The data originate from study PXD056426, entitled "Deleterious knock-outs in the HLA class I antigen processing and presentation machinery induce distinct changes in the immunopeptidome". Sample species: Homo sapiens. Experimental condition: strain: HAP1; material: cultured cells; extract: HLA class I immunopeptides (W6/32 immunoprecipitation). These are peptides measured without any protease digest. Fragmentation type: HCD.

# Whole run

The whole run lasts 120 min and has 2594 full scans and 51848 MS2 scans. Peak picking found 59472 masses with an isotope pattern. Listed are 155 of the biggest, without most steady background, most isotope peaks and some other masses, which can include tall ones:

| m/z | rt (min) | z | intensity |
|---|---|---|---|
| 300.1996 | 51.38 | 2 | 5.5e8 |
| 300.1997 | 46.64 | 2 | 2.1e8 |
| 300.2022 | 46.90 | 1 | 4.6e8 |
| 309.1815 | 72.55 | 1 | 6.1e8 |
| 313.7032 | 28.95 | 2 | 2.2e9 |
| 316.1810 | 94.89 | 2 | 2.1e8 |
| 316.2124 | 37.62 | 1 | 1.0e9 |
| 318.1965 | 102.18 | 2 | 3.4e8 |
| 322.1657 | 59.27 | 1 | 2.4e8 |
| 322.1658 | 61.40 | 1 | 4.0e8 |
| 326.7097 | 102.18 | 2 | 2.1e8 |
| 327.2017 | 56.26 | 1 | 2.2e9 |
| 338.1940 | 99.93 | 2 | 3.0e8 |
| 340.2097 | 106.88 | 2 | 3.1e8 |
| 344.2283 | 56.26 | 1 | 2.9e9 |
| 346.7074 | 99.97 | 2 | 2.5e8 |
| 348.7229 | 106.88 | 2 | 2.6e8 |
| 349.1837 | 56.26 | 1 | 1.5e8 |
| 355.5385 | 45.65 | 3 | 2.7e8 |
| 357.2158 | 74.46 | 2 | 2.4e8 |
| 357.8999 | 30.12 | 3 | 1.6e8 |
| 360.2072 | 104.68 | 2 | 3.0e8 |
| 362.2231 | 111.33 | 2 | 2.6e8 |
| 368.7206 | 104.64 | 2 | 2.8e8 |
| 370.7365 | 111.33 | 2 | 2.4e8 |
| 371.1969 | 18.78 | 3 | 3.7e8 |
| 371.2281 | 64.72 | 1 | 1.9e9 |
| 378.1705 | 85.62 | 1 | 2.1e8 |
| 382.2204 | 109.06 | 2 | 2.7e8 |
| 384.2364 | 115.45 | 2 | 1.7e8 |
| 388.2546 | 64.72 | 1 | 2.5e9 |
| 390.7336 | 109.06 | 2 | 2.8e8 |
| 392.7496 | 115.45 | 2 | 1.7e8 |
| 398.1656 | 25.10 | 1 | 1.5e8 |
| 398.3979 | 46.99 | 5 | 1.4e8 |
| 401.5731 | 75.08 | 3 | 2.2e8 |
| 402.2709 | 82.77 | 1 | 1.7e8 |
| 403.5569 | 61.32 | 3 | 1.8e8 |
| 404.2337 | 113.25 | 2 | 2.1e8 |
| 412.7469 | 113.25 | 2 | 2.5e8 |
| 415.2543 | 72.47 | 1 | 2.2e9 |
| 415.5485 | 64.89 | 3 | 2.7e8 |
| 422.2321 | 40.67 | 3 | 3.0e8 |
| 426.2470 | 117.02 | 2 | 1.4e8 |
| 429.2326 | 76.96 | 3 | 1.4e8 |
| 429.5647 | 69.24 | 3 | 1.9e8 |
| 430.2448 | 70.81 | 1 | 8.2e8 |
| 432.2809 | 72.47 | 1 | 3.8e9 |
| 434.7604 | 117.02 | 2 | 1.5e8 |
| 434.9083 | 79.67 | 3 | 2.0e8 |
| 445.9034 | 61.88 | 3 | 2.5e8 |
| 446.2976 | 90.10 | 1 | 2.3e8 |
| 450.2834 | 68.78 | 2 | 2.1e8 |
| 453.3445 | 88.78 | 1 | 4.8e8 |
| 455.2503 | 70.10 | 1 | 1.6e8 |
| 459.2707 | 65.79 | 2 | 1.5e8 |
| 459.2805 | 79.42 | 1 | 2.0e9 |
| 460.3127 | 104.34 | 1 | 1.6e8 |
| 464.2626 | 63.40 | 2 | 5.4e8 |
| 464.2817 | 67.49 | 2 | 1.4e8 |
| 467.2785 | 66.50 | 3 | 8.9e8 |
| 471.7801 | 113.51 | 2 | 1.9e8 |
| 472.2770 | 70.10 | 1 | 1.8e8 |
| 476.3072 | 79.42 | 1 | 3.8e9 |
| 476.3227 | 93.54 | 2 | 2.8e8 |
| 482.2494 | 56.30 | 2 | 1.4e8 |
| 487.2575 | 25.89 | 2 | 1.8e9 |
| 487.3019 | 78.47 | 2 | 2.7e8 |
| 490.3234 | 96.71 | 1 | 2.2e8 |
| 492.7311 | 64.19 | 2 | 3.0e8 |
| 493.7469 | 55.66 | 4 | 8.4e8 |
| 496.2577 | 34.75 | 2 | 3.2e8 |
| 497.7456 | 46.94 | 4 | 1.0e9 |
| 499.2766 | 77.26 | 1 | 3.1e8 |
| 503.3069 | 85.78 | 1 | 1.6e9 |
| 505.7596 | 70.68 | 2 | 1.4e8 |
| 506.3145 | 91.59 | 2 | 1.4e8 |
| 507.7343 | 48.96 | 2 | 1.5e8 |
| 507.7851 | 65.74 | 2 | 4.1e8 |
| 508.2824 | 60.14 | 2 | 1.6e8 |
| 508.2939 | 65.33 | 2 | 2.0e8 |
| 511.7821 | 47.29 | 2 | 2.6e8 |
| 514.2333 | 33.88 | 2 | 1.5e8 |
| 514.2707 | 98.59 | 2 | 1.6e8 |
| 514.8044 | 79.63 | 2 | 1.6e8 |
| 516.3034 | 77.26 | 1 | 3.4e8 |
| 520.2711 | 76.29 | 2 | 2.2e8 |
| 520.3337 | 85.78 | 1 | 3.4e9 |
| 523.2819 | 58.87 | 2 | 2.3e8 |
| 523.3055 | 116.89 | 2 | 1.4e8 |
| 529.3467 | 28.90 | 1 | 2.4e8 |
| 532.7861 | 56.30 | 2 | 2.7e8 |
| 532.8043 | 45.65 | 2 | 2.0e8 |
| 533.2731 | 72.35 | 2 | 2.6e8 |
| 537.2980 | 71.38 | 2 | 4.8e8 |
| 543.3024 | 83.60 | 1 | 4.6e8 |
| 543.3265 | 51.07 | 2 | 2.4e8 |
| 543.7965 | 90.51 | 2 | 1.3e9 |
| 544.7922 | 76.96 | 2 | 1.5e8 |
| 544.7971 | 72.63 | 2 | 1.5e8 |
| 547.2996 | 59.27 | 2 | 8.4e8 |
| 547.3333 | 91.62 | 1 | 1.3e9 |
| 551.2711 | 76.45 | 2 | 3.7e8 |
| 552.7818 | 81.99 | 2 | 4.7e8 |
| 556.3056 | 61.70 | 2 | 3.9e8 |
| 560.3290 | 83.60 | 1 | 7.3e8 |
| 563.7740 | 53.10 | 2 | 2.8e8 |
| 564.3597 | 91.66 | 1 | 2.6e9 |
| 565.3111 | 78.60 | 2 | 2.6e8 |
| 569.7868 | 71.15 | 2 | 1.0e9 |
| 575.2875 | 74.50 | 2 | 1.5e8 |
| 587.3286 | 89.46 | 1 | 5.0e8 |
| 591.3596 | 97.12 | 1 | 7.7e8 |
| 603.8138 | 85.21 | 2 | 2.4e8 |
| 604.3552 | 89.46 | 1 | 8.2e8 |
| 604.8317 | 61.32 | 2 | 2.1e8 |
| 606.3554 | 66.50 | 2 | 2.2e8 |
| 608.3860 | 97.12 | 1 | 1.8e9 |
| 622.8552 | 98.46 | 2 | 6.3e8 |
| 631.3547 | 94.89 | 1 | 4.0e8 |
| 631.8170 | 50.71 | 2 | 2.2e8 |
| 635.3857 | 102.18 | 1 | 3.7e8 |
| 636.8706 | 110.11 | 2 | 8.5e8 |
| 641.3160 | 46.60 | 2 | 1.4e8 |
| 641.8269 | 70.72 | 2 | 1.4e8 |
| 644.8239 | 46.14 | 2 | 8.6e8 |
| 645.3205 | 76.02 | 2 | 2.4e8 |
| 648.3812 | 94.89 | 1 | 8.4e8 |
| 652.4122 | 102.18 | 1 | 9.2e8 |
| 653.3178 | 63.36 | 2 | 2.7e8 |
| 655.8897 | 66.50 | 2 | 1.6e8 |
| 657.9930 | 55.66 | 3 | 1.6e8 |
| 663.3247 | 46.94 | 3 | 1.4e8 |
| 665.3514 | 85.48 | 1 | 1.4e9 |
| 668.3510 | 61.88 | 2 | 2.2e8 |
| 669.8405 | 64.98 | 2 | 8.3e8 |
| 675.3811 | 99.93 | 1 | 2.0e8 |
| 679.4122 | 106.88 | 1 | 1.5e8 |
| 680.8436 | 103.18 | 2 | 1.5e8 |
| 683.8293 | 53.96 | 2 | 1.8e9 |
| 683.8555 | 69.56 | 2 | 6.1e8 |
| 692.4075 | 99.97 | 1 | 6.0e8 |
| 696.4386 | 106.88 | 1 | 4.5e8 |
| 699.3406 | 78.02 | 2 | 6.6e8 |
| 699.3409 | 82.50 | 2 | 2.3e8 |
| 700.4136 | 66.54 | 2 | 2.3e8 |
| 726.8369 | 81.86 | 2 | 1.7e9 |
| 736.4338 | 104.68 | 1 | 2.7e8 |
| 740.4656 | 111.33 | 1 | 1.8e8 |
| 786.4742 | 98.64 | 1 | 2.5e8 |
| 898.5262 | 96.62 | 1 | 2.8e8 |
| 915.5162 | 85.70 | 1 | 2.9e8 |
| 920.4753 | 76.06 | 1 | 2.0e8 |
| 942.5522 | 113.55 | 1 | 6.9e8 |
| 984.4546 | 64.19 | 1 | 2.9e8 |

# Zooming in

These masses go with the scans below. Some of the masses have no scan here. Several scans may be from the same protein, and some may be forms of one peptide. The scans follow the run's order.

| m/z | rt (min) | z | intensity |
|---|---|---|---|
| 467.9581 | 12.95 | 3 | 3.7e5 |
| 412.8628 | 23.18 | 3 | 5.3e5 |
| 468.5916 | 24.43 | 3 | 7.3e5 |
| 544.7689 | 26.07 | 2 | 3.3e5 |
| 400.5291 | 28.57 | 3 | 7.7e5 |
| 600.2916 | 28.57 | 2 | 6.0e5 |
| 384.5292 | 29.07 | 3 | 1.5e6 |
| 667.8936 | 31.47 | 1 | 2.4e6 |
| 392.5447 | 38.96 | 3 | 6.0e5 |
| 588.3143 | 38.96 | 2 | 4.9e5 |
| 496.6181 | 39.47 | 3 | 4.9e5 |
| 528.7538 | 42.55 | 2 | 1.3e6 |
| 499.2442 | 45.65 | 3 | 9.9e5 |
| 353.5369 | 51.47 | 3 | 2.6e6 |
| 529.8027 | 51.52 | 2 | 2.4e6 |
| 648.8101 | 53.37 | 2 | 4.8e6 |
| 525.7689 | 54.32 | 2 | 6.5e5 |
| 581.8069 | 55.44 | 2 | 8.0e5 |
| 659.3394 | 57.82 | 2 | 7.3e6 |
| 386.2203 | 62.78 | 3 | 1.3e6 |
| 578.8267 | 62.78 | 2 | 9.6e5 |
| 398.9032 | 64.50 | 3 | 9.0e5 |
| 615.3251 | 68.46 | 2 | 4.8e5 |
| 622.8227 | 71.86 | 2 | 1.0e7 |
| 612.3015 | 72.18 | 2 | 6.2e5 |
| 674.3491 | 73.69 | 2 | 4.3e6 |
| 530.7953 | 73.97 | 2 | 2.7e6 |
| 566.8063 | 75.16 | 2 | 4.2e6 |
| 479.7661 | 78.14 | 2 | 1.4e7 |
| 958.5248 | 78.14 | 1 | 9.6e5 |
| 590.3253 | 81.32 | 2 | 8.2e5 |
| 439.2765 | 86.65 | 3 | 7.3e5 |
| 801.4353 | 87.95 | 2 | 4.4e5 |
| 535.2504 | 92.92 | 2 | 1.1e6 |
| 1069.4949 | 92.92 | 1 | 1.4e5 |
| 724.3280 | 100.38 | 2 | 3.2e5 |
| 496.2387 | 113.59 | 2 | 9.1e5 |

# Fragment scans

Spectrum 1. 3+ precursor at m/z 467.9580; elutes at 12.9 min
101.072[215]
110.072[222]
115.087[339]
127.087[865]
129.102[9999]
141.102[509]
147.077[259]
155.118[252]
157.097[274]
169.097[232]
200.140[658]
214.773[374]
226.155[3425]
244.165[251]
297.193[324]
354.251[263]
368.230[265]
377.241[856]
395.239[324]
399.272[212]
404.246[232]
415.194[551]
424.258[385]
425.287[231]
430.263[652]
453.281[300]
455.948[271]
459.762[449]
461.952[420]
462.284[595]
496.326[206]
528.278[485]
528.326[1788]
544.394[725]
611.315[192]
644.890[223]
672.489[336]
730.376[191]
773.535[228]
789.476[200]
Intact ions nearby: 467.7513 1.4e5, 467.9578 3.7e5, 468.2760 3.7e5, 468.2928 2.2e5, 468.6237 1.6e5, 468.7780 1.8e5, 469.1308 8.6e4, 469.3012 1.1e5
Best hit: REEITTKKRKL, 99%
Marked peaks: y_4 (544.394) | y_3-NH3^2 (200.140) | precursor-NH3^3 (462.284) | b_3 (415.194) | b_4 (528.278) | precursor-H2O^3 (461.952) | y_5 (672.489) | y_6 (773.535) | y_3-NH3 (399.272) | b_5-H2O (611.315) | b_6 (730.376)

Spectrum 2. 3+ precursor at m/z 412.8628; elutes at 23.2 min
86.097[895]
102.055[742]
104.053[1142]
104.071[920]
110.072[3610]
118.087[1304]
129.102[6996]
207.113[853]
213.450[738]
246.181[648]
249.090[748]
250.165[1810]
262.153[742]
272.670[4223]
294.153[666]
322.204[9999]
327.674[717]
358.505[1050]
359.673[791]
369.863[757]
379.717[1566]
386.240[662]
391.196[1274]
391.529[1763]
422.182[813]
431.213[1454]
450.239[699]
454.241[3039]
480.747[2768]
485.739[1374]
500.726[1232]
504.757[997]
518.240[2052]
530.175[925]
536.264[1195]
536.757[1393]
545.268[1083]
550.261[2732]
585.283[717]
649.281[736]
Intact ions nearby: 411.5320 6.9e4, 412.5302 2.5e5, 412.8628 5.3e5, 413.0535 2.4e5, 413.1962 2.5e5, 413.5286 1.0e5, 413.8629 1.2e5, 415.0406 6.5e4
Best hit: M(ox)ESDDARAARV, 99%
Marked peaks: y_6^2 (322.204) | y_9^2 (480.747) | precursor-CH4SO^3 (391.529) | y_7^2 (379.717) | y_10-NH3^2 (536.757) | y_1 (118.087) | y_10-H2O^2 (536.264) | imm(M) (104.053) | y_10^2 (545.268) | b_5-CH4SO (530.175) | a_2 (249.090) | imm(E) (102.055)

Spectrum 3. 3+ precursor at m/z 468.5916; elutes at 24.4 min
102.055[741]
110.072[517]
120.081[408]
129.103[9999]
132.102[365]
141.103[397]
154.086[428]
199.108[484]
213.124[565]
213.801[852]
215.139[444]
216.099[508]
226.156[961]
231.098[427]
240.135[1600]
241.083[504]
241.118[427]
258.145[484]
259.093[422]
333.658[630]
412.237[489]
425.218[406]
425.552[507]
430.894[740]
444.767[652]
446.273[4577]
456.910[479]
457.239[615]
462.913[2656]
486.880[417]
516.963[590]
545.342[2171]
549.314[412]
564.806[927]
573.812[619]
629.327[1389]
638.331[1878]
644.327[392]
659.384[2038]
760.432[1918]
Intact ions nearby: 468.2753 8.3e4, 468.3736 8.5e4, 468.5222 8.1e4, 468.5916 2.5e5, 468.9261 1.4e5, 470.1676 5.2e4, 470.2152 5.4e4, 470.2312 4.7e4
Best hit: KEEEKTNVGRTL, 99%
Marked peaks: y_4 (446.273) | precursor-NH3^3 (462.913) | y_5 (545.342) | y_6 (659.384) | y_7 (760.432) | y_11^2 (638.331) | b_2-H2O (240.135) | y_11-H2O^2 (629.327) | y_10-H2O^2 (564.806) | imm(E) (102.055) | y_8^2 (444.767) | y_10^2 (573.812) | internal TN (216.099) | internal EE-H2O (241.083) | b_2 (258.145) | y_2-H2O (215.139) | internal EE-CO (231.098) | b_2-NH3 (241.118) | internal EE (259.093) | b_5 (644.327) | y_1 (132.102)

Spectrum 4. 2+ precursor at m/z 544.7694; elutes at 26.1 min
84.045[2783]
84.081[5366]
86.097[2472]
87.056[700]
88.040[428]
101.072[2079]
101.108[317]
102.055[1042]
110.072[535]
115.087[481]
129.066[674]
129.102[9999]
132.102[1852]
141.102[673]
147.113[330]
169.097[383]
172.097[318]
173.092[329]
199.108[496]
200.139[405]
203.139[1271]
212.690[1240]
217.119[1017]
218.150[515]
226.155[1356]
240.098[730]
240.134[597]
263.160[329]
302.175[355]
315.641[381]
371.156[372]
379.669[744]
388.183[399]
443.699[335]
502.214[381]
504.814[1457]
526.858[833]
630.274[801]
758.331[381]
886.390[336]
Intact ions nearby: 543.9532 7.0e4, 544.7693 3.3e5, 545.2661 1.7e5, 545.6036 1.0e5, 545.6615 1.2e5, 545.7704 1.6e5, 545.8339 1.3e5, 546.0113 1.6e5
Best hit: KEDEQQQAL, 99%
Marked peaks: imm(K-NH3) (84.081) | imm(E-H2O) (84.045) | imm(L/I) (86.097) | imm(Q) (101.072) | y_1 (132.102) | y_2 (203.139) | imm(E) (102.055) | b_5 (630.274) | b_6^2 (379.669) | b_2-H2O (240.134) | imm(D) (88.040) | b_4 (502.214) | b_5^2 (315.641) | b_6 (758.331) | b_6-NH3^2 (371.156) | b_7 (886.390) | b_7^2 (443.699) | a_1 (101.108)

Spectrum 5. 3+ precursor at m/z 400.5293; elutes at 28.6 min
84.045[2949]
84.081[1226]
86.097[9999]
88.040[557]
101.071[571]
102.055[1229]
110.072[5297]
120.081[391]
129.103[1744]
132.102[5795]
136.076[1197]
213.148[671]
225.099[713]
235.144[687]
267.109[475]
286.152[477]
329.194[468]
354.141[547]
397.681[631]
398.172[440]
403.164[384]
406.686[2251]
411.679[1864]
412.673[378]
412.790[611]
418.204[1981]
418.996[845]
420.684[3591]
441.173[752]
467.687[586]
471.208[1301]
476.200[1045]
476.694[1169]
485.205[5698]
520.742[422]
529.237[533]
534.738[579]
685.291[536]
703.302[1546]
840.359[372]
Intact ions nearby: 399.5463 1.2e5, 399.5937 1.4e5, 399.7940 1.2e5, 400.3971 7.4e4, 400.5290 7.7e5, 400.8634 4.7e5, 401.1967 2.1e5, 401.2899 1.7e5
Best hit: REDQSSHEVL, 99%
Marked peaks: imm(L/I) (86.097) | y_1 (132.102) | b_8^2 (485.205) | imm(H) (110.072) | b_7^2 (420.684) | imm(E-H2O) (84.045) | b_7-H2O^2 (411.679) | b_6 (703.302) | imm(E) (102.055) | b_8-NH3^2 (476.694) | b_8-H2O^2 (476.200) | internal SSHE (441.173) | internal SH (225.099) | b_9^2 (534.738) | imm(Q) (101.071) | imm(D) (88.040) | internal SHE (354.141) | b_6-H2O (685.291) | b_4 (529.237) | b_2 (286.152) | internal HE (267.109) | b_7 (840.359)

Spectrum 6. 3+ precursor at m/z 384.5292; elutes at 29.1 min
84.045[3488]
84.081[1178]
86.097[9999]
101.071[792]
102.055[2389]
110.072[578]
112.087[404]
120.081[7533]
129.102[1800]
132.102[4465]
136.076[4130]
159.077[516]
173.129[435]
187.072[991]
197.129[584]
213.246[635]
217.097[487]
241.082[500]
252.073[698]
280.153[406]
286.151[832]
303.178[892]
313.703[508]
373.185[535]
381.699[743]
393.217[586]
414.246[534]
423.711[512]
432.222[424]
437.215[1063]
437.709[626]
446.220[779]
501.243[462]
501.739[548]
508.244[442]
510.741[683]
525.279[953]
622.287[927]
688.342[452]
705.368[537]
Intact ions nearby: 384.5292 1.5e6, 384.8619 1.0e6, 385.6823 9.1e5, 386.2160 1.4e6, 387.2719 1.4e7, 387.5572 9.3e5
Best hit: REKYQGEEL, 99%
Marked peaks: imm(L/I) (86.097) | y_1 (132.102) | imm(Y) (136.076) | imm(E-H2O) (84.045) | imm(E) (102.055) | imm(K-NH3) (84.081) | b_7-H2O^2 (437.215) | internal GE (187.072) | b_2 (286.151) | imm(Q) (101.071) | b_7^2 (446.220) | b_6^2 (381.699) | b_8^2 (510.741) | b_7-NH3^2 (437.709) | b_8-H2O^2 (501.739) | b_5 (705.368) | b_6-NH3^2 (373.185) | b_3 (414.246) | internal GE-CO (159.077) | b_5-NH3 (688.342) | b_4-H2O^2 (280.153) | imm(R-NH3) (112.087)

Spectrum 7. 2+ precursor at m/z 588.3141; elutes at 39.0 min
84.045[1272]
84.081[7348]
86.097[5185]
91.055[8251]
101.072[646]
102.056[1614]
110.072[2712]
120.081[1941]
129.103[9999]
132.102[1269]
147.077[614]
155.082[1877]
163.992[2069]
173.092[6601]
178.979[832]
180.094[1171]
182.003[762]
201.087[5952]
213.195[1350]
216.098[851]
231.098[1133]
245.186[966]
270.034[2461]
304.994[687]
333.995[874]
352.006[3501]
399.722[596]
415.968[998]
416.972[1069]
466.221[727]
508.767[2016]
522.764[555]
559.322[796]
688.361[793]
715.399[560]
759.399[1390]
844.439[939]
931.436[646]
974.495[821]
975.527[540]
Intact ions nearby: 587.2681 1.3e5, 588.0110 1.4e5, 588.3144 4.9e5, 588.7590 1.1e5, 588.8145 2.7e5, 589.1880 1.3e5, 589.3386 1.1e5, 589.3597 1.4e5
Best hit: AEEDKKTEIL, 90%
Marked peaks: imm(K-NH3) (84.081) | a_2 (173.092) | b_2 (201.087) | imm(L/I) (86.097) | imm(E) (102.056) | imm(E-H2O) (84.045) | y_1 (132.102) | y_2 (245.186) | b_8^2 (466.221) | b_8 (931.436) | b_9^2 (522.764) | y_8 (975.527)

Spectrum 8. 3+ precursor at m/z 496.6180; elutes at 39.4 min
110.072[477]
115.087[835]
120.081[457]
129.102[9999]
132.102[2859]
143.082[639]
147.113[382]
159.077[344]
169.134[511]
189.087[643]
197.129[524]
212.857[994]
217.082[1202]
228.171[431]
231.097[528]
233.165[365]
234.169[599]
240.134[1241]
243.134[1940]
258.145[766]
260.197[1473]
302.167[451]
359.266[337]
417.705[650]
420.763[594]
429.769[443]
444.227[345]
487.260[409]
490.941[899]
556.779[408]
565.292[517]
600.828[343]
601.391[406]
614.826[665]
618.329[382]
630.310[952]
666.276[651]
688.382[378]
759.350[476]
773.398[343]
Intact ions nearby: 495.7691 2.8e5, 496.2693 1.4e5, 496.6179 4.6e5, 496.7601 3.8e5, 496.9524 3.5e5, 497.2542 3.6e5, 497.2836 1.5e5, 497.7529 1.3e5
Best hit: KEKEDEKELVKL, 99%
Marked peaks: y_1 (132.102) | y_2 (260.197) | b_2-H2O (240.134) | b_5 (630.310) | precursor-NH3^3 (490.941) | b_2 (258.145) | b_10^2 (614.826) | y_7-H2O^2 (420.763) | b_9^2 (565.292) | b_6 (759.350) | y_7^2 (429.769) | b_9-NH3^2 (556.779) | y_5 (601.391) | b_7^2 (444.227) | y_3 (359.266)

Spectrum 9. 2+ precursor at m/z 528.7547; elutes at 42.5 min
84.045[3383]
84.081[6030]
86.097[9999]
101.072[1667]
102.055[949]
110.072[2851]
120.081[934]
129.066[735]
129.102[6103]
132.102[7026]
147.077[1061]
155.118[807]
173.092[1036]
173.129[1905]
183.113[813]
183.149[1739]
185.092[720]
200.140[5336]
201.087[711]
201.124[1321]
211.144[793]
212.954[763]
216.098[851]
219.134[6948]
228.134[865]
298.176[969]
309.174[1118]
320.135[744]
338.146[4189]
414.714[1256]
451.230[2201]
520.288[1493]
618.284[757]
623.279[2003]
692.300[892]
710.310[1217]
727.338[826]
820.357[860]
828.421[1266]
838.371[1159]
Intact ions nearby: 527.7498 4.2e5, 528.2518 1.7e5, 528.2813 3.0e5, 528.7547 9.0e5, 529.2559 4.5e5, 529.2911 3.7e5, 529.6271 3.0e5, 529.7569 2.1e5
Best hit: AEHLGDSQSL, 99%
Marked peaks: imm(L/I) (86.097) | y_1 (132.102) | y_2 (219.134) | b_3 (338.146) | imm(E-H2O) (84.045) | imm(H) (110.072) | b_4 (451.230) | b_6 (623.279) | imm(Q) (101.072) | y_2-H2O (201.124) | b_7 (710.310) | b_8 (838.371) | a_2 (173.092) | imm(E) (102.055) | b_7-H2O (692.300) | b_8-H2O (820.357) | internal SQ (216.098) | b_3-H2O (320.135) | b_2 (201.087)

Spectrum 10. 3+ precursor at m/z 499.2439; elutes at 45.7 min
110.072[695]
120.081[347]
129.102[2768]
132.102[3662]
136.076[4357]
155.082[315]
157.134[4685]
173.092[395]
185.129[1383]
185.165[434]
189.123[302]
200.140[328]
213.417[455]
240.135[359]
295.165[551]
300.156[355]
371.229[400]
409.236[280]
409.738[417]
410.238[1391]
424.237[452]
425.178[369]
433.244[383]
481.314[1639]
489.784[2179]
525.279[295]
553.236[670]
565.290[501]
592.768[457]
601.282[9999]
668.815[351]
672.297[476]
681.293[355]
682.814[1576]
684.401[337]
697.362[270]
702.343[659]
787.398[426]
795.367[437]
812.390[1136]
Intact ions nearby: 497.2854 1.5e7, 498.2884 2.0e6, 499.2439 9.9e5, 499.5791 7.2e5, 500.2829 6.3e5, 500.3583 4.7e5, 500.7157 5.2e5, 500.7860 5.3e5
Best hit: REISTDGRGGGDYL, 60%
Marked peaks: b_12^2 (601.282) | imm(Y) (136.076) | y_1 (132.102) | b_13^2 (682.814) | b_6 (702.343) | y_2 (295.165) | b_12-NH3^2 (592.768)

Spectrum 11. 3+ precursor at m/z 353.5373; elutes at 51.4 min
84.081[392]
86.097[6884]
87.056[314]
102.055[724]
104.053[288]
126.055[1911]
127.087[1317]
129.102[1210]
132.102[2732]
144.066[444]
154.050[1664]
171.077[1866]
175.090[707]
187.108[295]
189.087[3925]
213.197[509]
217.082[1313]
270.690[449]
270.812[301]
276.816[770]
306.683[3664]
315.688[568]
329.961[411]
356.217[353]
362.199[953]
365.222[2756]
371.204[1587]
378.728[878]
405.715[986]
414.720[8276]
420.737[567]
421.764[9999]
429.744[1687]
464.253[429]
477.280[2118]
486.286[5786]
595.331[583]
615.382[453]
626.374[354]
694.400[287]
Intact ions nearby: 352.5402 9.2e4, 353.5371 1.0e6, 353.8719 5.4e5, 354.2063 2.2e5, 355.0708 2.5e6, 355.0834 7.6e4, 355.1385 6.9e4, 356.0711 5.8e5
Best hit: SEARLRDVL, 99%
Marked peaks: y_7^2 (421.764) | b_7^2 (414.720) | imm(L/I) (86.097) | y_8^2 (486.286) | a_2 (189.087) | y_1 (132.102) | y_8-H2O^2 (477.280) | internal RDV (371.204) | b_2 (217.082) | b_7-H2O^2 (405.715) | imm(E) (102.055) | y_5 (615.382) | b_8^2 (464.253)

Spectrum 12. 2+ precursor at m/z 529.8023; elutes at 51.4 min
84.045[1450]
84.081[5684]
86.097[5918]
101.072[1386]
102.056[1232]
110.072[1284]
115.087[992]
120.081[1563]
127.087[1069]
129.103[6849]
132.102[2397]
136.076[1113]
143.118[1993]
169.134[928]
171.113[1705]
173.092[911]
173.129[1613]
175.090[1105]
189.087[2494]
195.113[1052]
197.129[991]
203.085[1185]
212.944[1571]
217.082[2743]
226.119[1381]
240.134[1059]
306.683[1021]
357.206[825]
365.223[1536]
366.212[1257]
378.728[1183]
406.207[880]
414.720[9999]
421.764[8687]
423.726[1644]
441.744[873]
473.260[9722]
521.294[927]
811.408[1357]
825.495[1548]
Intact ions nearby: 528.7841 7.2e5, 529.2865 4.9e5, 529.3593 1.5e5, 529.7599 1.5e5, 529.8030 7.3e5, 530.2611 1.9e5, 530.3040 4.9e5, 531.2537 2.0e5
Same neutral mass as scan 11, at another charge and at about the same time. Shared peaks include scan 11's b_2, b_7^2, y_1 and y_7^2.
Best hit: SEARLRDVL, 98%
Marked peaks: b_7^2 (414.720) | y_7^2 (421.764) | imm(L/I) (86.097) | b_2 (217.082) | a_2 (189.087) | y_1 (132.102) | y_7-NH3 (825.495) | imm(E-H2O) (84.045) | b_7-NH3 (811.408) | imm(E) (102.056) | precursor-NH3^2 (521.294) | b_7-NH3^2 (406.207) | b_6^2 (357.206)

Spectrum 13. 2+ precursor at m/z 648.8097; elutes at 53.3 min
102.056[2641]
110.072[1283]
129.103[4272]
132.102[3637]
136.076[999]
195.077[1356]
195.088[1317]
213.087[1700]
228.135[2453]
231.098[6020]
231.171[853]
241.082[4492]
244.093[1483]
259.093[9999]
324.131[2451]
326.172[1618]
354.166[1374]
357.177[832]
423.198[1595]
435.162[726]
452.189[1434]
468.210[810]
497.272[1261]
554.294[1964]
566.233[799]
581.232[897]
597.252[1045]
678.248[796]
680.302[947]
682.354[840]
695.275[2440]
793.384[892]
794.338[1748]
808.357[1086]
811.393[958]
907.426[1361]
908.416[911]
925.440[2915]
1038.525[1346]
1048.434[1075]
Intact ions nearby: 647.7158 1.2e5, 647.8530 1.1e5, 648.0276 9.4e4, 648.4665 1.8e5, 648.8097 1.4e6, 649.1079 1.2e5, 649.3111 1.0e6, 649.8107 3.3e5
Best hit: EEINEQGHEVL, 99%
Marked peaks: b_2 (259.093) | a_2 (231.098) | b_2-H2O (241.082) | y_1 (132.102) | y_8 (925.440) | a_1 (102.056) | internal IN (228.135) | internal GHE (324.131) | y_5 (554.294) | internal GHEV (423.198) | internal NE (244.093) | internal EQGH (452.189) | b_3-H2O (354.166) | y_8-H2O (907.426) | y_9 (1038.525) | internal GH (195.088) | imm(H) (110.072) | y_4 (497.272) | b_9-H2O (1048.434) | b_5-H2O (597.252) | y_7 (811.393) | y_8-NH3 (908.416) | y_7-H2O (793.384) | y_2 (231.171) | y_6 (682.354) | internal EIN (357.177) | b_4-H2O (468.210)

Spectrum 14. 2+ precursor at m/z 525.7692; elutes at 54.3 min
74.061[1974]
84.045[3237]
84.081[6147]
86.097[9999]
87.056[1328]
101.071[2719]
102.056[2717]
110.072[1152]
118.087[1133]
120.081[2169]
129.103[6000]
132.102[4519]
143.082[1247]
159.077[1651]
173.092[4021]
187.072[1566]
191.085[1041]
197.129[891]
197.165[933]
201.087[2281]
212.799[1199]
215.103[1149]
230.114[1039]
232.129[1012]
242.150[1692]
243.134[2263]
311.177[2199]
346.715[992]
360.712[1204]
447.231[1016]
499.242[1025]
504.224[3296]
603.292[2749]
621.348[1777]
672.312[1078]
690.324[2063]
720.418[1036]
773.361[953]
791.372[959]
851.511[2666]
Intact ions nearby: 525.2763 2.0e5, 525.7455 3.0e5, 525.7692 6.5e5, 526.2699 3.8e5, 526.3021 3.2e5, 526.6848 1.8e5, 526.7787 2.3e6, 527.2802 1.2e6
Best hit: RSMEVSTQL, 95%
Marked peaks: imm(L/I) (86.097) | y_1 (132.102) | b_4 (504.224) | imm(E-H2O) (84.045) | b_5 (603.292) | imm(Q) (101.071) | imm(E) (102.056) | y_2-NH3 (243.134) | b_6 (690.324) | imm(T) (74.061) | y_2-H2O (242.150) | b_6-H2O (672.312) | b_7 (791.372) | b_7-H2O (773.361)

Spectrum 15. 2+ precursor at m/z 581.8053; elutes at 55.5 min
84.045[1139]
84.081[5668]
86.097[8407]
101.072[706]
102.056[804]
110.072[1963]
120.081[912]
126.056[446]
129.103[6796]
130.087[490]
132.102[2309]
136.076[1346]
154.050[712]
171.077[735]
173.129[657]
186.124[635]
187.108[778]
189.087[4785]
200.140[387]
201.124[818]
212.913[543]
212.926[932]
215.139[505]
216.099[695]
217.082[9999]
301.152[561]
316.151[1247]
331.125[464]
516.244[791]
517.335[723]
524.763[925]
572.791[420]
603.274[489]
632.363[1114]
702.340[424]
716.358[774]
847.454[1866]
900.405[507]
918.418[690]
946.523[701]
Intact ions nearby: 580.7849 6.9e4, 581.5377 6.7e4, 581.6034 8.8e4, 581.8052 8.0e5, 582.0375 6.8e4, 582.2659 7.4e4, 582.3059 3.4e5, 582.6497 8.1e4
Best hit: SEVSQDGKSLL, 99%
Marked peaks: b_2 (217.082) | imm(L/I) (86.097) | imm(K-NH3) (84.081) | a_2 (189.087) | y_1 (132.102) | y_8 (847.454) | b_3 (316.151) | imm(E-H2O) (84.045) | y_6 (632.363) | internal SL (201.124) | imm(E) (102.056) | internal VS (187.108) | y_5 (517.335) | imm(Q) (101.072) | y_9 (946.523) | internal SQ (216.099) | b_9 (918.418) | internal SL-CO (173.129) | internal GK (186.124) | internal DGK (301.152) | b_9-H2O (900.405) | internal SQD (331.125) | precursor-H2O^2 (572.791)

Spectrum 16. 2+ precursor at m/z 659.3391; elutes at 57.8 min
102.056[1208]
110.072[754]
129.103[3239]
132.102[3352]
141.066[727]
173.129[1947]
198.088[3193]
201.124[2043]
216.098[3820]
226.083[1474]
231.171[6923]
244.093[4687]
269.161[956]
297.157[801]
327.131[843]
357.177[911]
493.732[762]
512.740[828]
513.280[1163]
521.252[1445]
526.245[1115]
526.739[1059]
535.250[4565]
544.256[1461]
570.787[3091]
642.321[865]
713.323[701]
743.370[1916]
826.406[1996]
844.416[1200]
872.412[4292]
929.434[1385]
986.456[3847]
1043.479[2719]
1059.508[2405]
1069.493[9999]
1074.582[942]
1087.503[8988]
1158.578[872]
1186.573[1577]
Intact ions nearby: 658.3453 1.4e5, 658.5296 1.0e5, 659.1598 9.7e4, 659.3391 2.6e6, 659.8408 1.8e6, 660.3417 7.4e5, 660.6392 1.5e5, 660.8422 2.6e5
Best hit: NELRETEGGTVL, 99%
Marked peaks: b_10-H2O (1069.493) | b_10 (1087.503) | y_2 (231.171) | b_2 (244.093) | b_10-H2O^2 (535.250) | b_7 (872.412) | b_9 (986.456) | a_2 (216.098) | y_1 (132.102) | a_10 (1059.508) | internal TV (201.124) | internal TV-CO (173.129) | b_6 (743.370) | b_11 (1186.573) | b_2-H2O (226.083) | b_10^2 (544.256) | b_8 (929.434) | imm(E) (102.056) | a_7 (844.416) | b_4 (513.280) | y_10 (1074.582) | b_3 (357.177) | a_11 (1158.578) | b_5 (642.321) | b_9^2 (493.732)

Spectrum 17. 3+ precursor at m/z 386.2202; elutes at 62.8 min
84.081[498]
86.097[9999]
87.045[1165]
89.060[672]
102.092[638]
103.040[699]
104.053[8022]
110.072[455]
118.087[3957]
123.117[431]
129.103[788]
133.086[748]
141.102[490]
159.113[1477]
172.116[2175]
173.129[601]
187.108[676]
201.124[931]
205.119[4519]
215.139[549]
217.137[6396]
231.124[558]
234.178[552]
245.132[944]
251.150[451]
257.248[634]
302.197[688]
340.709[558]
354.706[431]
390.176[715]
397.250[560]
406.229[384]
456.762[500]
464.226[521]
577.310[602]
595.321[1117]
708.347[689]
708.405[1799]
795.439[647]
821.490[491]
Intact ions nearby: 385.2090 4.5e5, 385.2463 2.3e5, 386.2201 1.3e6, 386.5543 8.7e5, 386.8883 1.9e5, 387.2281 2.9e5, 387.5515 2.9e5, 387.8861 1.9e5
Best hit: MLSEKHLISV, 90%
Marked peaks: imm(L/I) (86.097) | imm(M) (104.053) | a_2 (217.137) | y_2 (205.119) | y_1 (118.087) | b_2 (245.132) | internal LS (201.124) | b_6-H2O (708.347) | y_2-H2O (187.108) | internal LS-CO (173.129) | y_8^2 (456.762) | imm(K-NH3) (84.081) | imm(H) (110.072) | internal HL (251.150)

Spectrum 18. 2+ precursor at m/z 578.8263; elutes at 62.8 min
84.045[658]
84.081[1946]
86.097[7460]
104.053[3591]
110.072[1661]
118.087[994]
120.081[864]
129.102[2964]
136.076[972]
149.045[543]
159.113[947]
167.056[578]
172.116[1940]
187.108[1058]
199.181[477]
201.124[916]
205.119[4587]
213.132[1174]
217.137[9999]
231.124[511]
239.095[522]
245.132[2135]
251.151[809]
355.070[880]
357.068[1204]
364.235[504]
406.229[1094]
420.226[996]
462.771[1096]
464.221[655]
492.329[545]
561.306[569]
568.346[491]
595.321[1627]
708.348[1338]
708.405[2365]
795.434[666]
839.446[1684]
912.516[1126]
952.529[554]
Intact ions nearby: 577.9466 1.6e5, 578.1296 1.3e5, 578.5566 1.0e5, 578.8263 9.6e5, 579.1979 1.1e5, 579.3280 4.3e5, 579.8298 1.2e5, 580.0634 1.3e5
The same neutral mass as scan 17, at another charge and at about the same time. The peaks in common include scan 17's b_2, y_1 and y_2.
Best hit: MLSEKHLISV, 99%
Marked peaks: a_2 (217.137) | imm(L/I) (86.097) | y_2 (205.119) | imm(M) (104.053) | b_2 (245.132) | imm(K-NH3) (84.081) | b_7 (839.446) | imm(H) (110.072) | b_6-H2O (708.348) | y_8 (912.516) | y_2-H2O (187.108) | b_7^2 (420.226) | y_1 (118.087) | internal LS (201.124) | internal HL (251.151) | imm(E-H2O) (84.045) | b_8 (952.529) | internal KHLI (492.329) | internal HLI (364.235) | y_5 (568.346)

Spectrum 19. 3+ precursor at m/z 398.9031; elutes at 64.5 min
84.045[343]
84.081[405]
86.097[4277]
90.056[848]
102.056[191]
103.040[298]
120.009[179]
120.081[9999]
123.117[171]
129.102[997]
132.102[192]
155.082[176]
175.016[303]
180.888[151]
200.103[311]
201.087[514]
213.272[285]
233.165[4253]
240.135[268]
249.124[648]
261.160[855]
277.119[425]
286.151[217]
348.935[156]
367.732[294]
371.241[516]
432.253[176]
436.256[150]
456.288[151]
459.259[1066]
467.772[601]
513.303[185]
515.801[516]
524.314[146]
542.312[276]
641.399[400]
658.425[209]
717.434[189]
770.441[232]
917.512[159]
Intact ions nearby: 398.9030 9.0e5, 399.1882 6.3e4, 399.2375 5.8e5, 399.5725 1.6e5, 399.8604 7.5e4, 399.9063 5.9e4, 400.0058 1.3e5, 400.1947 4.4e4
Best hit: FIFEKKLAQA, 90%
Marked peaks: imm(F) (120.081) | imm(L/I) (86.097) | a_2 (233.165) | y_8-NH3^2 (459.259) | b_2 (261.160) | y_1 (90.056) | internal FE-CO (249.124) | y_8^2 (467.772) | y_9-NH3^2 (515.801) | y_2-NH3 (201.087) | internal FE (277.119) | imm(K-NH3) (84.081) | y_6-NH3 (641.399) | imm(E-H2O) (84.045) | y_2-H2O (200.103) | y_7-NH3 (770.441) | y_6 (658.425) | imm(E) (102.056) | y_5-NH3 (513.303) | y_8-NH3 (917.512) | y_9^2 (524.314)

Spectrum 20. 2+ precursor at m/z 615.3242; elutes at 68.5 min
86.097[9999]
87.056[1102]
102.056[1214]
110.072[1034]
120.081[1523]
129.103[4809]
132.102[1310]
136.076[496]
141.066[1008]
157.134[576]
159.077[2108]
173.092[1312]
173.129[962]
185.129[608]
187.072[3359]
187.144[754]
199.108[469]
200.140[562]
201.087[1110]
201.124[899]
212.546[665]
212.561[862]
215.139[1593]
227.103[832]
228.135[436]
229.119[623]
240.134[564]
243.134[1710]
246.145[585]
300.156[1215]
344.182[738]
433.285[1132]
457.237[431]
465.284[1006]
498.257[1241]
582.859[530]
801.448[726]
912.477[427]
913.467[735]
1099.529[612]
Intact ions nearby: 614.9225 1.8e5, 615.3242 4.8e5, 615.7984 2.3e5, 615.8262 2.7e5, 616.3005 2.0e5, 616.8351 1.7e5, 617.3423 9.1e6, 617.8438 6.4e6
Best hit: GELEAKLNENL, 99%
Marked peaks: imm(L/I) (86.097) | b_2 (187.072) | a_2 (159.077) | internal EL (243.134) | internal EL-CO (215.139) | internal EA-CO (173.092) | y_1 (132.102) | b_3 (300.156) | imm(E) (102.056) | internal EA (201.087) | imm(N) (87.056) | y_8-NH3 (913.467) | y_7 (801.448) | y_2-NH3 (229.119) | y_2 (246.145) | internal AK (200.140) | y_2-H2O (228.135) | y_8-NH3^2 (457.237) | y_8-H2O (912.477)

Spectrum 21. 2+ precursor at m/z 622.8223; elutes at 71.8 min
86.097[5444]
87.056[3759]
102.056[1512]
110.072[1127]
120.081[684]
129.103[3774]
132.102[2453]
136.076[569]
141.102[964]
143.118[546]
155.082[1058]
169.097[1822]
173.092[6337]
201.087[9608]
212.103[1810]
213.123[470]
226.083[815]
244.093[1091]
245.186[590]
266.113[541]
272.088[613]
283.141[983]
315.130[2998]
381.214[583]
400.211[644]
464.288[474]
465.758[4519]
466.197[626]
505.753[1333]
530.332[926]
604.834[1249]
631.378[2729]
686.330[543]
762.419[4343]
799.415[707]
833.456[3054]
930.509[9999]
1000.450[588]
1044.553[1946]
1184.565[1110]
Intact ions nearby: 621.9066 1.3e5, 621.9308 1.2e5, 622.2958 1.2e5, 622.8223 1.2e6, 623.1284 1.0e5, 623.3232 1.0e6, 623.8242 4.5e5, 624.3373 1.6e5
Best hit: AENPAMTRELL, 99%
Marked peaks: y_8 (930.509) | b_2 (201.087) | a_2 (173.092) | imm(L/I) (86.097) | y_8^2 (465.758) | y_6 (762.419) | imm(N) (87.056) | y_7 (833.456) | b_3 (315.130) | y_5 (631.378) | y_1 (132.102) | y_9 (1044.553) | internal PA (169.097) | internal NP (212.103) | imm(E) (102.056) | internal EN (244.093) | internal NPA (283.141) | internal PA-CO (141.102) | y_4 (530.332) | internal EN-H2O (226.083) | b_5-NH3 (466.197) | y_2 (245.186) | b_9 (1000.450) | internal PAMTRE (686.330)

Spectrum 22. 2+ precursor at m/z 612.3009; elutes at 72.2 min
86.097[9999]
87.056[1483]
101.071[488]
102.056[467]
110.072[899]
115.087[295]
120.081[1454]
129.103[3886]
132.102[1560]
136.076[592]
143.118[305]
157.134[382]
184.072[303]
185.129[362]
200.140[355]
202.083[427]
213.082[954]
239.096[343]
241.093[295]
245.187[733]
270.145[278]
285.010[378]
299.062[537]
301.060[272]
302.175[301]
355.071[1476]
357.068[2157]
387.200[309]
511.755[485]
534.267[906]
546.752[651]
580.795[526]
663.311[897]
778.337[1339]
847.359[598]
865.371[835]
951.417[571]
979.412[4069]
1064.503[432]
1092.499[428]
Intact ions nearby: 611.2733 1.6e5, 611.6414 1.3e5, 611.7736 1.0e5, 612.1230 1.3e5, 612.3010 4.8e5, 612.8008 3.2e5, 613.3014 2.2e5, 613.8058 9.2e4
Best hit: RETFEDSNLI, 99%
Marked peaks: imm(L/I) (86.097) | b_8 (979.412) | y_1 (132.102) | imm(N) (87.056) | imm(F) (120.081) | b_6 (778.337) | b_4 (534.267) | b_5 (663.311) | b_7 (865.371) | y_2 (245.187) | b_9^2 (546.752) | b_7-H2O (847.359) | a_8 (951.417) | imm(E) (102.056) | a_9 (1064.503) | b_9 (1092.499) | internal SN (202.083) | b_3 (387.200) | internal SN-H2O (184.072)

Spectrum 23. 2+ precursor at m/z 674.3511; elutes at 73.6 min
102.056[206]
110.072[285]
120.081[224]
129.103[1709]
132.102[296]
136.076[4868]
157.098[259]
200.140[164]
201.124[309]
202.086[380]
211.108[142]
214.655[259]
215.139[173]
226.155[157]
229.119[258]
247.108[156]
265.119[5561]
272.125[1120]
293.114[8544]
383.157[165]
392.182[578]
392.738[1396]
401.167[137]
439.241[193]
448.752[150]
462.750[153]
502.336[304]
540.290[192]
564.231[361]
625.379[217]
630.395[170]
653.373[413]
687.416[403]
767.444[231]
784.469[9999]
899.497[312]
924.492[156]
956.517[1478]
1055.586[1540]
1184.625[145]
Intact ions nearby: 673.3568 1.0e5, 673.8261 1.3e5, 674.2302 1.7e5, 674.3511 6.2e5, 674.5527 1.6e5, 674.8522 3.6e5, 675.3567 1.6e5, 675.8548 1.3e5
Best hit: YEVGDPGQRTLL, 99%
Marked peaks: y_7 (784.469) | b_2 (293.114) | a_2 (265.119) | imm(Y) (136.076) | internal VG-CO (129.103) | y_10 (1055.586) | y_9 (956.517) | y_7^2 (392.738) | internal VGD (272.125) | b_3 (392.182) | internal PGQRTL (653.373) | y_6 (687.416) | b_5 (564.231) | y_8 (899.497) | internal EV-CO (201.124) | y_4 (502.336) | y_1 (132.102) | internal VG (157.098) | internal EV (229.119) | y_7-NH3 (767.444) | imm(E) (102.056) | internal PGQR (439.241) | internal PGQRT (540.290) | internal TL (215.139) | y_5 (630.395) | y_11 (1184.625) | internal EV-H2O (211.108) | internal EVGD (401.167)

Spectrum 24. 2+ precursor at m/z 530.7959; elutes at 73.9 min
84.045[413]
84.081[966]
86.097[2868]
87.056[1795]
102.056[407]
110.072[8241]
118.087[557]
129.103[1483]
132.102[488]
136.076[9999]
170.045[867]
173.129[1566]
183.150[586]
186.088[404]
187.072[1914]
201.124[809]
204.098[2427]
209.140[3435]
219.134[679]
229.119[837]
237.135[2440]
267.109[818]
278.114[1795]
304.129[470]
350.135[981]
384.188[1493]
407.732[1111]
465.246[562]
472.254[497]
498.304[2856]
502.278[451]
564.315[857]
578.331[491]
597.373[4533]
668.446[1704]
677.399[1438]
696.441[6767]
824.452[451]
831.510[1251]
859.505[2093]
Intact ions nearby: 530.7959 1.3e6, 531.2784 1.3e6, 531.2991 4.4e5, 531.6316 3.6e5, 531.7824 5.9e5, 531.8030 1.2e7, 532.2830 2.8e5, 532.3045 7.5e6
Best hit: HVLDVIHEV, 99%
Marked peaks: imm(H) (110.072) | a_2 (209.140) | imm(L/I) (86.097) | b_2 (237.135) | y_3 (384.188) | b_6 (677.399) | b_7^2 (407.732) | b_5 (564.315) | y_2-H2O (229.119) | b_4 (465.246) | y_1 (118.087) | b_8^2 (472.254) | y_5-H2O (578.331) | y_7 (824.452) | imm(E-H2O) (84.045) | imm(E) (102.056)

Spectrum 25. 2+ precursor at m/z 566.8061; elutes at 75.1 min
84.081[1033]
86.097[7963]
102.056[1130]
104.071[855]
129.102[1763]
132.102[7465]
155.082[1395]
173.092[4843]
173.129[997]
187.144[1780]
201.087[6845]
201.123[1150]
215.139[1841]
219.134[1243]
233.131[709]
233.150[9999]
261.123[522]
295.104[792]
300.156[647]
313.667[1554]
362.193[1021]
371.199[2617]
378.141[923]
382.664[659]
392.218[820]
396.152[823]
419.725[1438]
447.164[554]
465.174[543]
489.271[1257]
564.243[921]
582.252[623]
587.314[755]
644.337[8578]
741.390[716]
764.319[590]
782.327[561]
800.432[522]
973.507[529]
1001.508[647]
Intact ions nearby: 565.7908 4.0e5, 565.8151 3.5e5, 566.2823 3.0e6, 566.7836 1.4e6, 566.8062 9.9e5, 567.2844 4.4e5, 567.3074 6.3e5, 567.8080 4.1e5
Best hit: RESLTGPPYL, 99%
Marked peaks: b_6 (644.337) | imm(L/I) (86.097) | y_1 (132.102) | b_7^2 (371.199) | internal LT (215.139) | internal LT-CO (187.144) | b_6-H2O^2 (313.667) | b_8^2 (419.725) | internal GP (155.082) | y_4 (489.271) | internal SL (201.123) | imm(E) (102.056) | b_7-H2O^2 (362.193) | internal SL-CO (173.129) | y_3 (392.218) | b_5 (587.314) | b_7 (741.390) | internal PY-CO (233.131) | b_9 (1001.508) | a_9 (973.507) | internal PY (261.123)

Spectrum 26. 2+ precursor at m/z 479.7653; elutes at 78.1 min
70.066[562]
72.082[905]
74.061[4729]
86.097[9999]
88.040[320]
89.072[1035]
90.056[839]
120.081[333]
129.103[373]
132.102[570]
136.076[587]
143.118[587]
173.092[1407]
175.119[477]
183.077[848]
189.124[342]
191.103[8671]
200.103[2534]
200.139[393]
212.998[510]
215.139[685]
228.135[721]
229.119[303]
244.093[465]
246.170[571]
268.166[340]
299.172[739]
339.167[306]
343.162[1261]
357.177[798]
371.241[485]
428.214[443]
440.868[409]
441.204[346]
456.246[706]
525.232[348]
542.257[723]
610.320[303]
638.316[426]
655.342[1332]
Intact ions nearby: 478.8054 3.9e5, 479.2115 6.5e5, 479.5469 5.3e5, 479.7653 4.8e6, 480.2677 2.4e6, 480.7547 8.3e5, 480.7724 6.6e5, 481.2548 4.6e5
Best hit: AQVENLITA, 98%
Marked peaks: imm(L/I) (86.097) | y_2 (191.103) | imm(T) (74.061) | b_2 (200.103) | y_2-H2O (173.092) | b_6 (655.342) | internal VEN (343.162) | imm(V) (72.082) | b_2-NH3 (183.077) | y_1 (90.056) | internal QVE (357.177) | b_3 (299.172) | b_5 (542.257) | internal QV (228.135) | internal VENL (456.246) | internal IT (215.139) | internal EN (244.093) | b_4 (428.214) | b_6-NH3 (638.316) | internal QV-CO (200.139) | b_5-NH3 (525.232) | internal QVE-H2O (339.167) | internal VE (229.119)

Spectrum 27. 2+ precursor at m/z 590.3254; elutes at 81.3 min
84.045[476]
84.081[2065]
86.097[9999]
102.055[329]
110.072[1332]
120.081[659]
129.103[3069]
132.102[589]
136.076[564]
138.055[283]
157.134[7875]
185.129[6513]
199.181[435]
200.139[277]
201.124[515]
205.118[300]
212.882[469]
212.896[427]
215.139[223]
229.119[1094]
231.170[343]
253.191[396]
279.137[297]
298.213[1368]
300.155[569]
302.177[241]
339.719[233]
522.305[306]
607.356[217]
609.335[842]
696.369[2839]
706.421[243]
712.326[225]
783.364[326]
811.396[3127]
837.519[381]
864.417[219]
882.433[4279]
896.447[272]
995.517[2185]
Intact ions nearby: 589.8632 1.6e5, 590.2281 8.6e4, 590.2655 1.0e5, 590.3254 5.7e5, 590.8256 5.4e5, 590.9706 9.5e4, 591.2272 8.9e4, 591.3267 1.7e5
Best hit: AIIADSSTFRV, 99%
Marked peaks: imm(L/I) (86.097) | a_2 (157.134) | b_2 (185.129) | y_8 (882.433) | y_7 (811.396) | y_6 (696.369) | y_9 (995.517) | b_3 (298.213) | y_5 (609.335) | imm(F) (120.081) | internal IAD (300.155) | y_4 (522.305) | y_8-H2O (864.417)

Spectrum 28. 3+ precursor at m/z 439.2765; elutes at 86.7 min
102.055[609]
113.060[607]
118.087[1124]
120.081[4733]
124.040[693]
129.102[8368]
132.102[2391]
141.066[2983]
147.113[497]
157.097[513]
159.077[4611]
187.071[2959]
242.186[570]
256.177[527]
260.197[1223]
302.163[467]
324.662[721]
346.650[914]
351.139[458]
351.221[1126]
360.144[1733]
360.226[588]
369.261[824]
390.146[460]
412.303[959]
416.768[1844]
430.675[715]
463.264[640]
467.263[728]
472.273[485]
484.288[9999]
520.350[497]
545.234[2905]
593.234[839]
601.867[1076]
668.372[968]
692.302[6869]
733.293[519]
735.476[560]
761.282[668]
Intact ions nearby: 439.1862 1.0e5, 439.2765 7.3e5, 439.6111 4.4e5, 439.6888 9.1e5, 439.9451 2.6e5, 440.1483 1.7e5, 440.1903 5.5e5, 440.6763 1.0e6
Best hit: RVLDPSKFLKI, 99%
Marked peaks: b_4 (484.288) | b_2-NH3^2 (120.081) | y_1 (132.102) | y_7^2 (416.768) | y_2 (260.197) | b_6 (668.372) | b_3 (369.261) | b_4-NH3 (467.263) | b_8-H2O^2 (463.264) | y_2-H2O (242.186) | y_6 (735.476) | b_2 (256.177) | y_4 (520.350) | b_8^2 (472.273)

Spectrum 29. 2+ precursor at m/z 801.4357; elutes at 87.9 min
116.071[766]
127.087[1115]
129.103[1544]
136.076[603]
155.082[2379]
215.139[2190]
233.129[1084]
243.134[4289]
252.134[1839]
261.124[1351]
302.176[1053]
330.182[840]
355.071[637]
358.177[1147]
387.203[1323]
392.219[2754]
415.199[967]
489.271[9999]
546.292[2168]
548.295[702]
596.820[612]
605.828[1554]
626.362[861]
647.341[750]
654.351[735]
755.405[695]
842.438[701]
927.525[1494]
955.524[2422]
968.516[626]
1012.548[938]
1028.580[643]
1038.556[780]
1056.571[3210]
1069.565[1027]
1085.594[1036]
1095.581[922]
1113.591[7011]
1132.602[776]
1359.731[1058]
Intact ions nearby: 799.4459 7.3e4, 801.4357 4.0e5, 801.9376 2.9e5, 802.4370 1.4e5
Relative to scan 25, the neutral mass is about 469.26 Da heavier. Recurring here: scan 25's y_3 and y_4. Moved by the same mass, divided by the ion's charge: scan 25's b_5 to 1056.571 (b_9 here), b_6 to 1113.591 (b_10 here), b_7^2 to 605.828 (b_11^2 here), b_8^2 to 654.351 (b_12^2 here).
Best hit: IEVQRESLTGPPYL, 99%
Marked peaks: y_4 (489.271) | b_10 (1113.591) | b_2 (243.134) | b_9 (1056.571) | y_3 (392.219) | b_8 (955.524) | internal GP (155.082) | a_2 (215.139) | y_5 (546.292) | internal GPP (252.134) | b_11^2 (605.828) | a_8 (927.525) | internal PY (261.124) | internal PPY (358.177) | internal GP-CO (127.087) | internal PY-CO (233.129) | y_12 (1359.731) | a_10 (1085.594) | internal GPPY (415.199) | b_10-H2O (1095.581) | b_5 (626.362) | b_9-H2O (1038.556) | y_10 (1132.602) | y_6 (647.341) | b_12^2 (654.351) | b_10-H2O^2 (548.295) | b_7 (842.438) | b_6 (755.405) | a_9 (1028.580) | b_11-H2O^2 (596.820) | imm(Y) (136.076)

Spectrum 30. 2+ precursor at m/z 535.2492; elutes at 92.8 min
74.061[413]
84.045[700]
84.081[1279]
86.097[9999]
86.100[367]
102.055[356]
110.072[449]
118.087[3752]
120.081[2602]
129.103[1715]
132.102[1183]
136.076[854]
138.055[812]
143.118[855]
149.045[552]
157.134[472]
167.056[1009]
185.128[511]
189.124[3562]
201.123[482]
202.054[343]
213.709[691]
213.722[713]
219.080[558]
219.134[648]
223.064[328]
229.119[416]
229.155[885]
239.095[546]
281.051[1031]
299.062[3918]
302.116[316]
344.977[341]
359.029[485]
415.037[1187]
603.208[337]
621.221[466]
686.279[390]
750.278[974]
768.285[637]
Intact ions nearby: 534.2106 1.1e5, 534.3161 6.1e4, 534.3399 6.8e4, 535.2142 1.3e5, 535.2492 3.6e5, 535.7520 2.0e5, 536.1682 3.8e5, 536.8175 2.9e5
Best hit: AM(ox)TEDGFLAV, 99%
Marked peaks: imm(L/I) (86.097) | y_1 (118.087) | y_2 (189.124) | imm(F) (120.081) | b_7-H2O (750.278) | imm(E-H2O) (84.045) | b_7 (768.285) | b_2 (219.080) | internal LA (185.128) | internal LA-CO (157.134) | b_6 (621.221) | imm(T) (74.061) | imm(E) (102.055) | b_6-H2O (603.208) | b_3-H2O (302.116)

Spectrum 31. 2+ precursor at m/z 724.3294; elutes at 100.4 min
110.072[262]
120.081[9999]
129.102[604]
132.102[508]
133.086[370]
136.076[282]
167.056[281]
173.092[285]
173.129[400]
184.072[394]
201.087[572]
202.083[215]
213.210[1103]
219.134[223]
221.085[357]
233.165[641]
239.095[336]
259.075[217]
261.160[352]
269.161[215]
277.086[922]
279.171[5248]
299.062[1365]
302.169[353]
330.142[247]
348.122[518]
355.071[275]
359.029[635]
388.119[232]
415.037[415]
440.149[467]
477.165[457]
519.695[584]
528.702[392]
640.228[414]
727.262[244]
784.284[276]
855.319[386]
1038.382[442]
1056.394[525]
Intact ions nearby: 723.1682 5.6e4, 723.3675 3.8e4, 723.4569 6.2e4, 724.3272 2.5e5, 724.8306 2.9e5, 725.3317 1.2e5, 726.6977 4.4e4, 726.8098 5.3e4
Best hit: AEM(ox)EYSGANSIFL, 99%
Marked peaks: imm(F) (120.081) | y_2 (279.171) | internal EM(ox) (277.086) | b_2 (201.087) | b_10 (1056.394) | b_3 (348.122) | y_1 (132.102) | internal M(ox)EY (440.149) | b_4 (477.165) | b_10-H2O (1038.382) | b_5 (640.228) | internal NS-H2O (184.072) | b_8 (855.319) | y_2-H2O (261.160) | a_2 (173.092) | imm(Y) (136.076) | b_7 (784.284) | internal SGAN (330.142) | b_6 (727.262) | internal EM(ox)-H2O (259.075) | internal NS (202.083)

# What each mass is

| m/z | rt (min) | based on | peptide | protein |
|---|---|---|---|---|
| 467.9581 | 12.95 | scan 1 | REEITTKKRKL | FAM50A |
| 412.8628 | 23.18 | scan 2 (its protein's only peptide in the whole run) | M(ox)ESDDARAARV | PPP1R14B (rests on one peptide) |
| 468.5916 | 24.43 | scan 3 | KEEEKTNVGRTL | RSF1 |
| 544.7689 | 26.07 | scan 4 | KEDEQQQAL | LIG3 |
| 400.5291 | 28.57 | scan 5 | REDQSSHEVL | HECTD4 |
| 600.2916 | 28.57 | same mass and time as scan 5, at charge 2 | REDQSSHEVL | HECTD4 |
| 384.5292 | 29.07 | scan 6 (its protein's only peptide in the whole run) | REKYQGEEL | MAP3K15 (rests on one peptide) |
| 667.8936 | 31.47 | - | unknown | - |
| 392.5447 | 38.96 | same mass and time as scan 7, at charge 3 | AEEDKKTEIL | PHF3 |
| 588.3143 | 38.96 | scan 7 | AEEDKKTEIL | PHF3 |
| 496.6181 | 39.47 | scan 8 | KEKEDEKELVKL | RSF1 |
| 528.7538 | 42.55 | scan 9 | AEHLGDSQSL | PIKFYVE |
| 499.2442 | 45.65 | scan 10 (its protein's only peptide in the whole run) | REISTDGRGGGDYL (uncertain) | AGPAT1, if the peptide is right (rests on one peptide) |
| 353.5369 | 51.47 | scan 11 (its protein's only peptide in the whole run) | SEARLRDVL | ZC3HAV1L (rests on one peptide) |
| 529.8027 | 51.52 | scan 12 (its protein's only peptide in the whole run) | SEARLRDVL | ZC3HAV1L (rests on one peptide) |
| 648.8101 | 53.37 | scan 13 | EEINEQGHEVL | MLH1 |
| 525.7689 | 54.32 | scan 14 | RSMEVSTQL | SMC3 |
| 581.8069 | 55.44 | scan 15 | SEVSQDGKSLL | TRIO |
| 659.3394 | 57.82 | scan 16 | NELRETEGGTVL | SMC3 |
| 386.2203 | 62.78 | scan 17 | MLSEKHLISV | SHKBP1 |
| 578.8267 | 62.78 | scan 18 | MLSEKHLISV | SHKBP1 |
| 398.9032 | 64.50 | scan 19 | FIFEKKLAQA | ANKLE2 |
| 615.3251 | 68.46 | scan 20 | GELEAKLNENL | SMC3 |
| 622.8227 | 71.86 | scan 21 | AENPAMTRELL | ARMCX3 |
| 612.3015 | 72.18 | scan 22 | RETFEDSNLI | ASNS |
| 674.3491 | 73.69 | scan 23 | YEVGDPGQRTLL | ARID1A |
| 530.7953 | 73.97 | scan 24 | HVLDVIHEV | TRIO |
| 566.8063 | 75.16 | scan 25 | RESLTGPPYL | NAA38 |
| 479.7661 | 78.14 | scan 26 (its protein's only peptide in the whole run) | AQVENLITA | FXYD6 (rests on one peptide) |
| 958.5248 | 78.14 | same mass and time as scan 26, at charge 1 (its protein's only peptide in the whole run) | AQVENLITA | FXYD6 (rests on one peptide) |
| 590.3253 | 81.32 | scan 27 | AIIADSSTFRV | EIF4G3 |
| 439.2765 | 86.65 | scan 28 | RVLDPSKFLKI | EIF4G3 |
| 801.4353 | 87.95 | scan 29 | IEVQRESLTGPPYL | NAA38 |
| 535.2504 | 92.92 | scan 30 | AM(ox)TEDGFLAV | ASNS |
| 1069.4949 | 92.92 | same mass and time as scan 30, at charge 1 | AM(ox)TEDGFLAV | ASNS |
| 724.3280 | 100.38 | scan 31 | AEM(ox)EYSGANSIFL | BYSL |
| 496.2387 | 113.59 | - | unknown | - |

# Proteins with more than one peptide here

- Scans 3 and 8: 2 peptides of Remodeling and spacing factor 1 (RSF1, Q96T23). These scans cover residues 278-289 and 764-775 of its 1441 residues.
- Scans 14, 16 and 20: 3 peptides of Structural maintenance of chromosomes protein 3 (SMC3, Q9UQE7). These scans cover residues 634-642, 690-700 and 848-859 of its 1217 residues.
- Scans 15 and 24: 2 peptides of Triple functional domain protein (TRIO, O75962). These scans cover residues 499-509 and 536-544 of its 3097 residues.
- Scans 22 and 30: 2 peptides of Asparagine synthetase [glutamine-hydrolyzing] (ASNS, P08243). These scans cover residues 148-157 and 449-458 of its 561 residues.
- Scans 25 and 29: 2 peptides of N-alpha-acetyltransferase 38, NatC auxiliary subunit (NAA38, Q9BRA0). These scans cover residues 112-125 of its 125 residues.
- Scans 27 and 28: 2 peptides of Eukaryotic translation initiation factor 4 gamma 3 (EIF4G3, O43432). These scans cover residues 1045-1055 and 1474-1484 of its 1585 residues.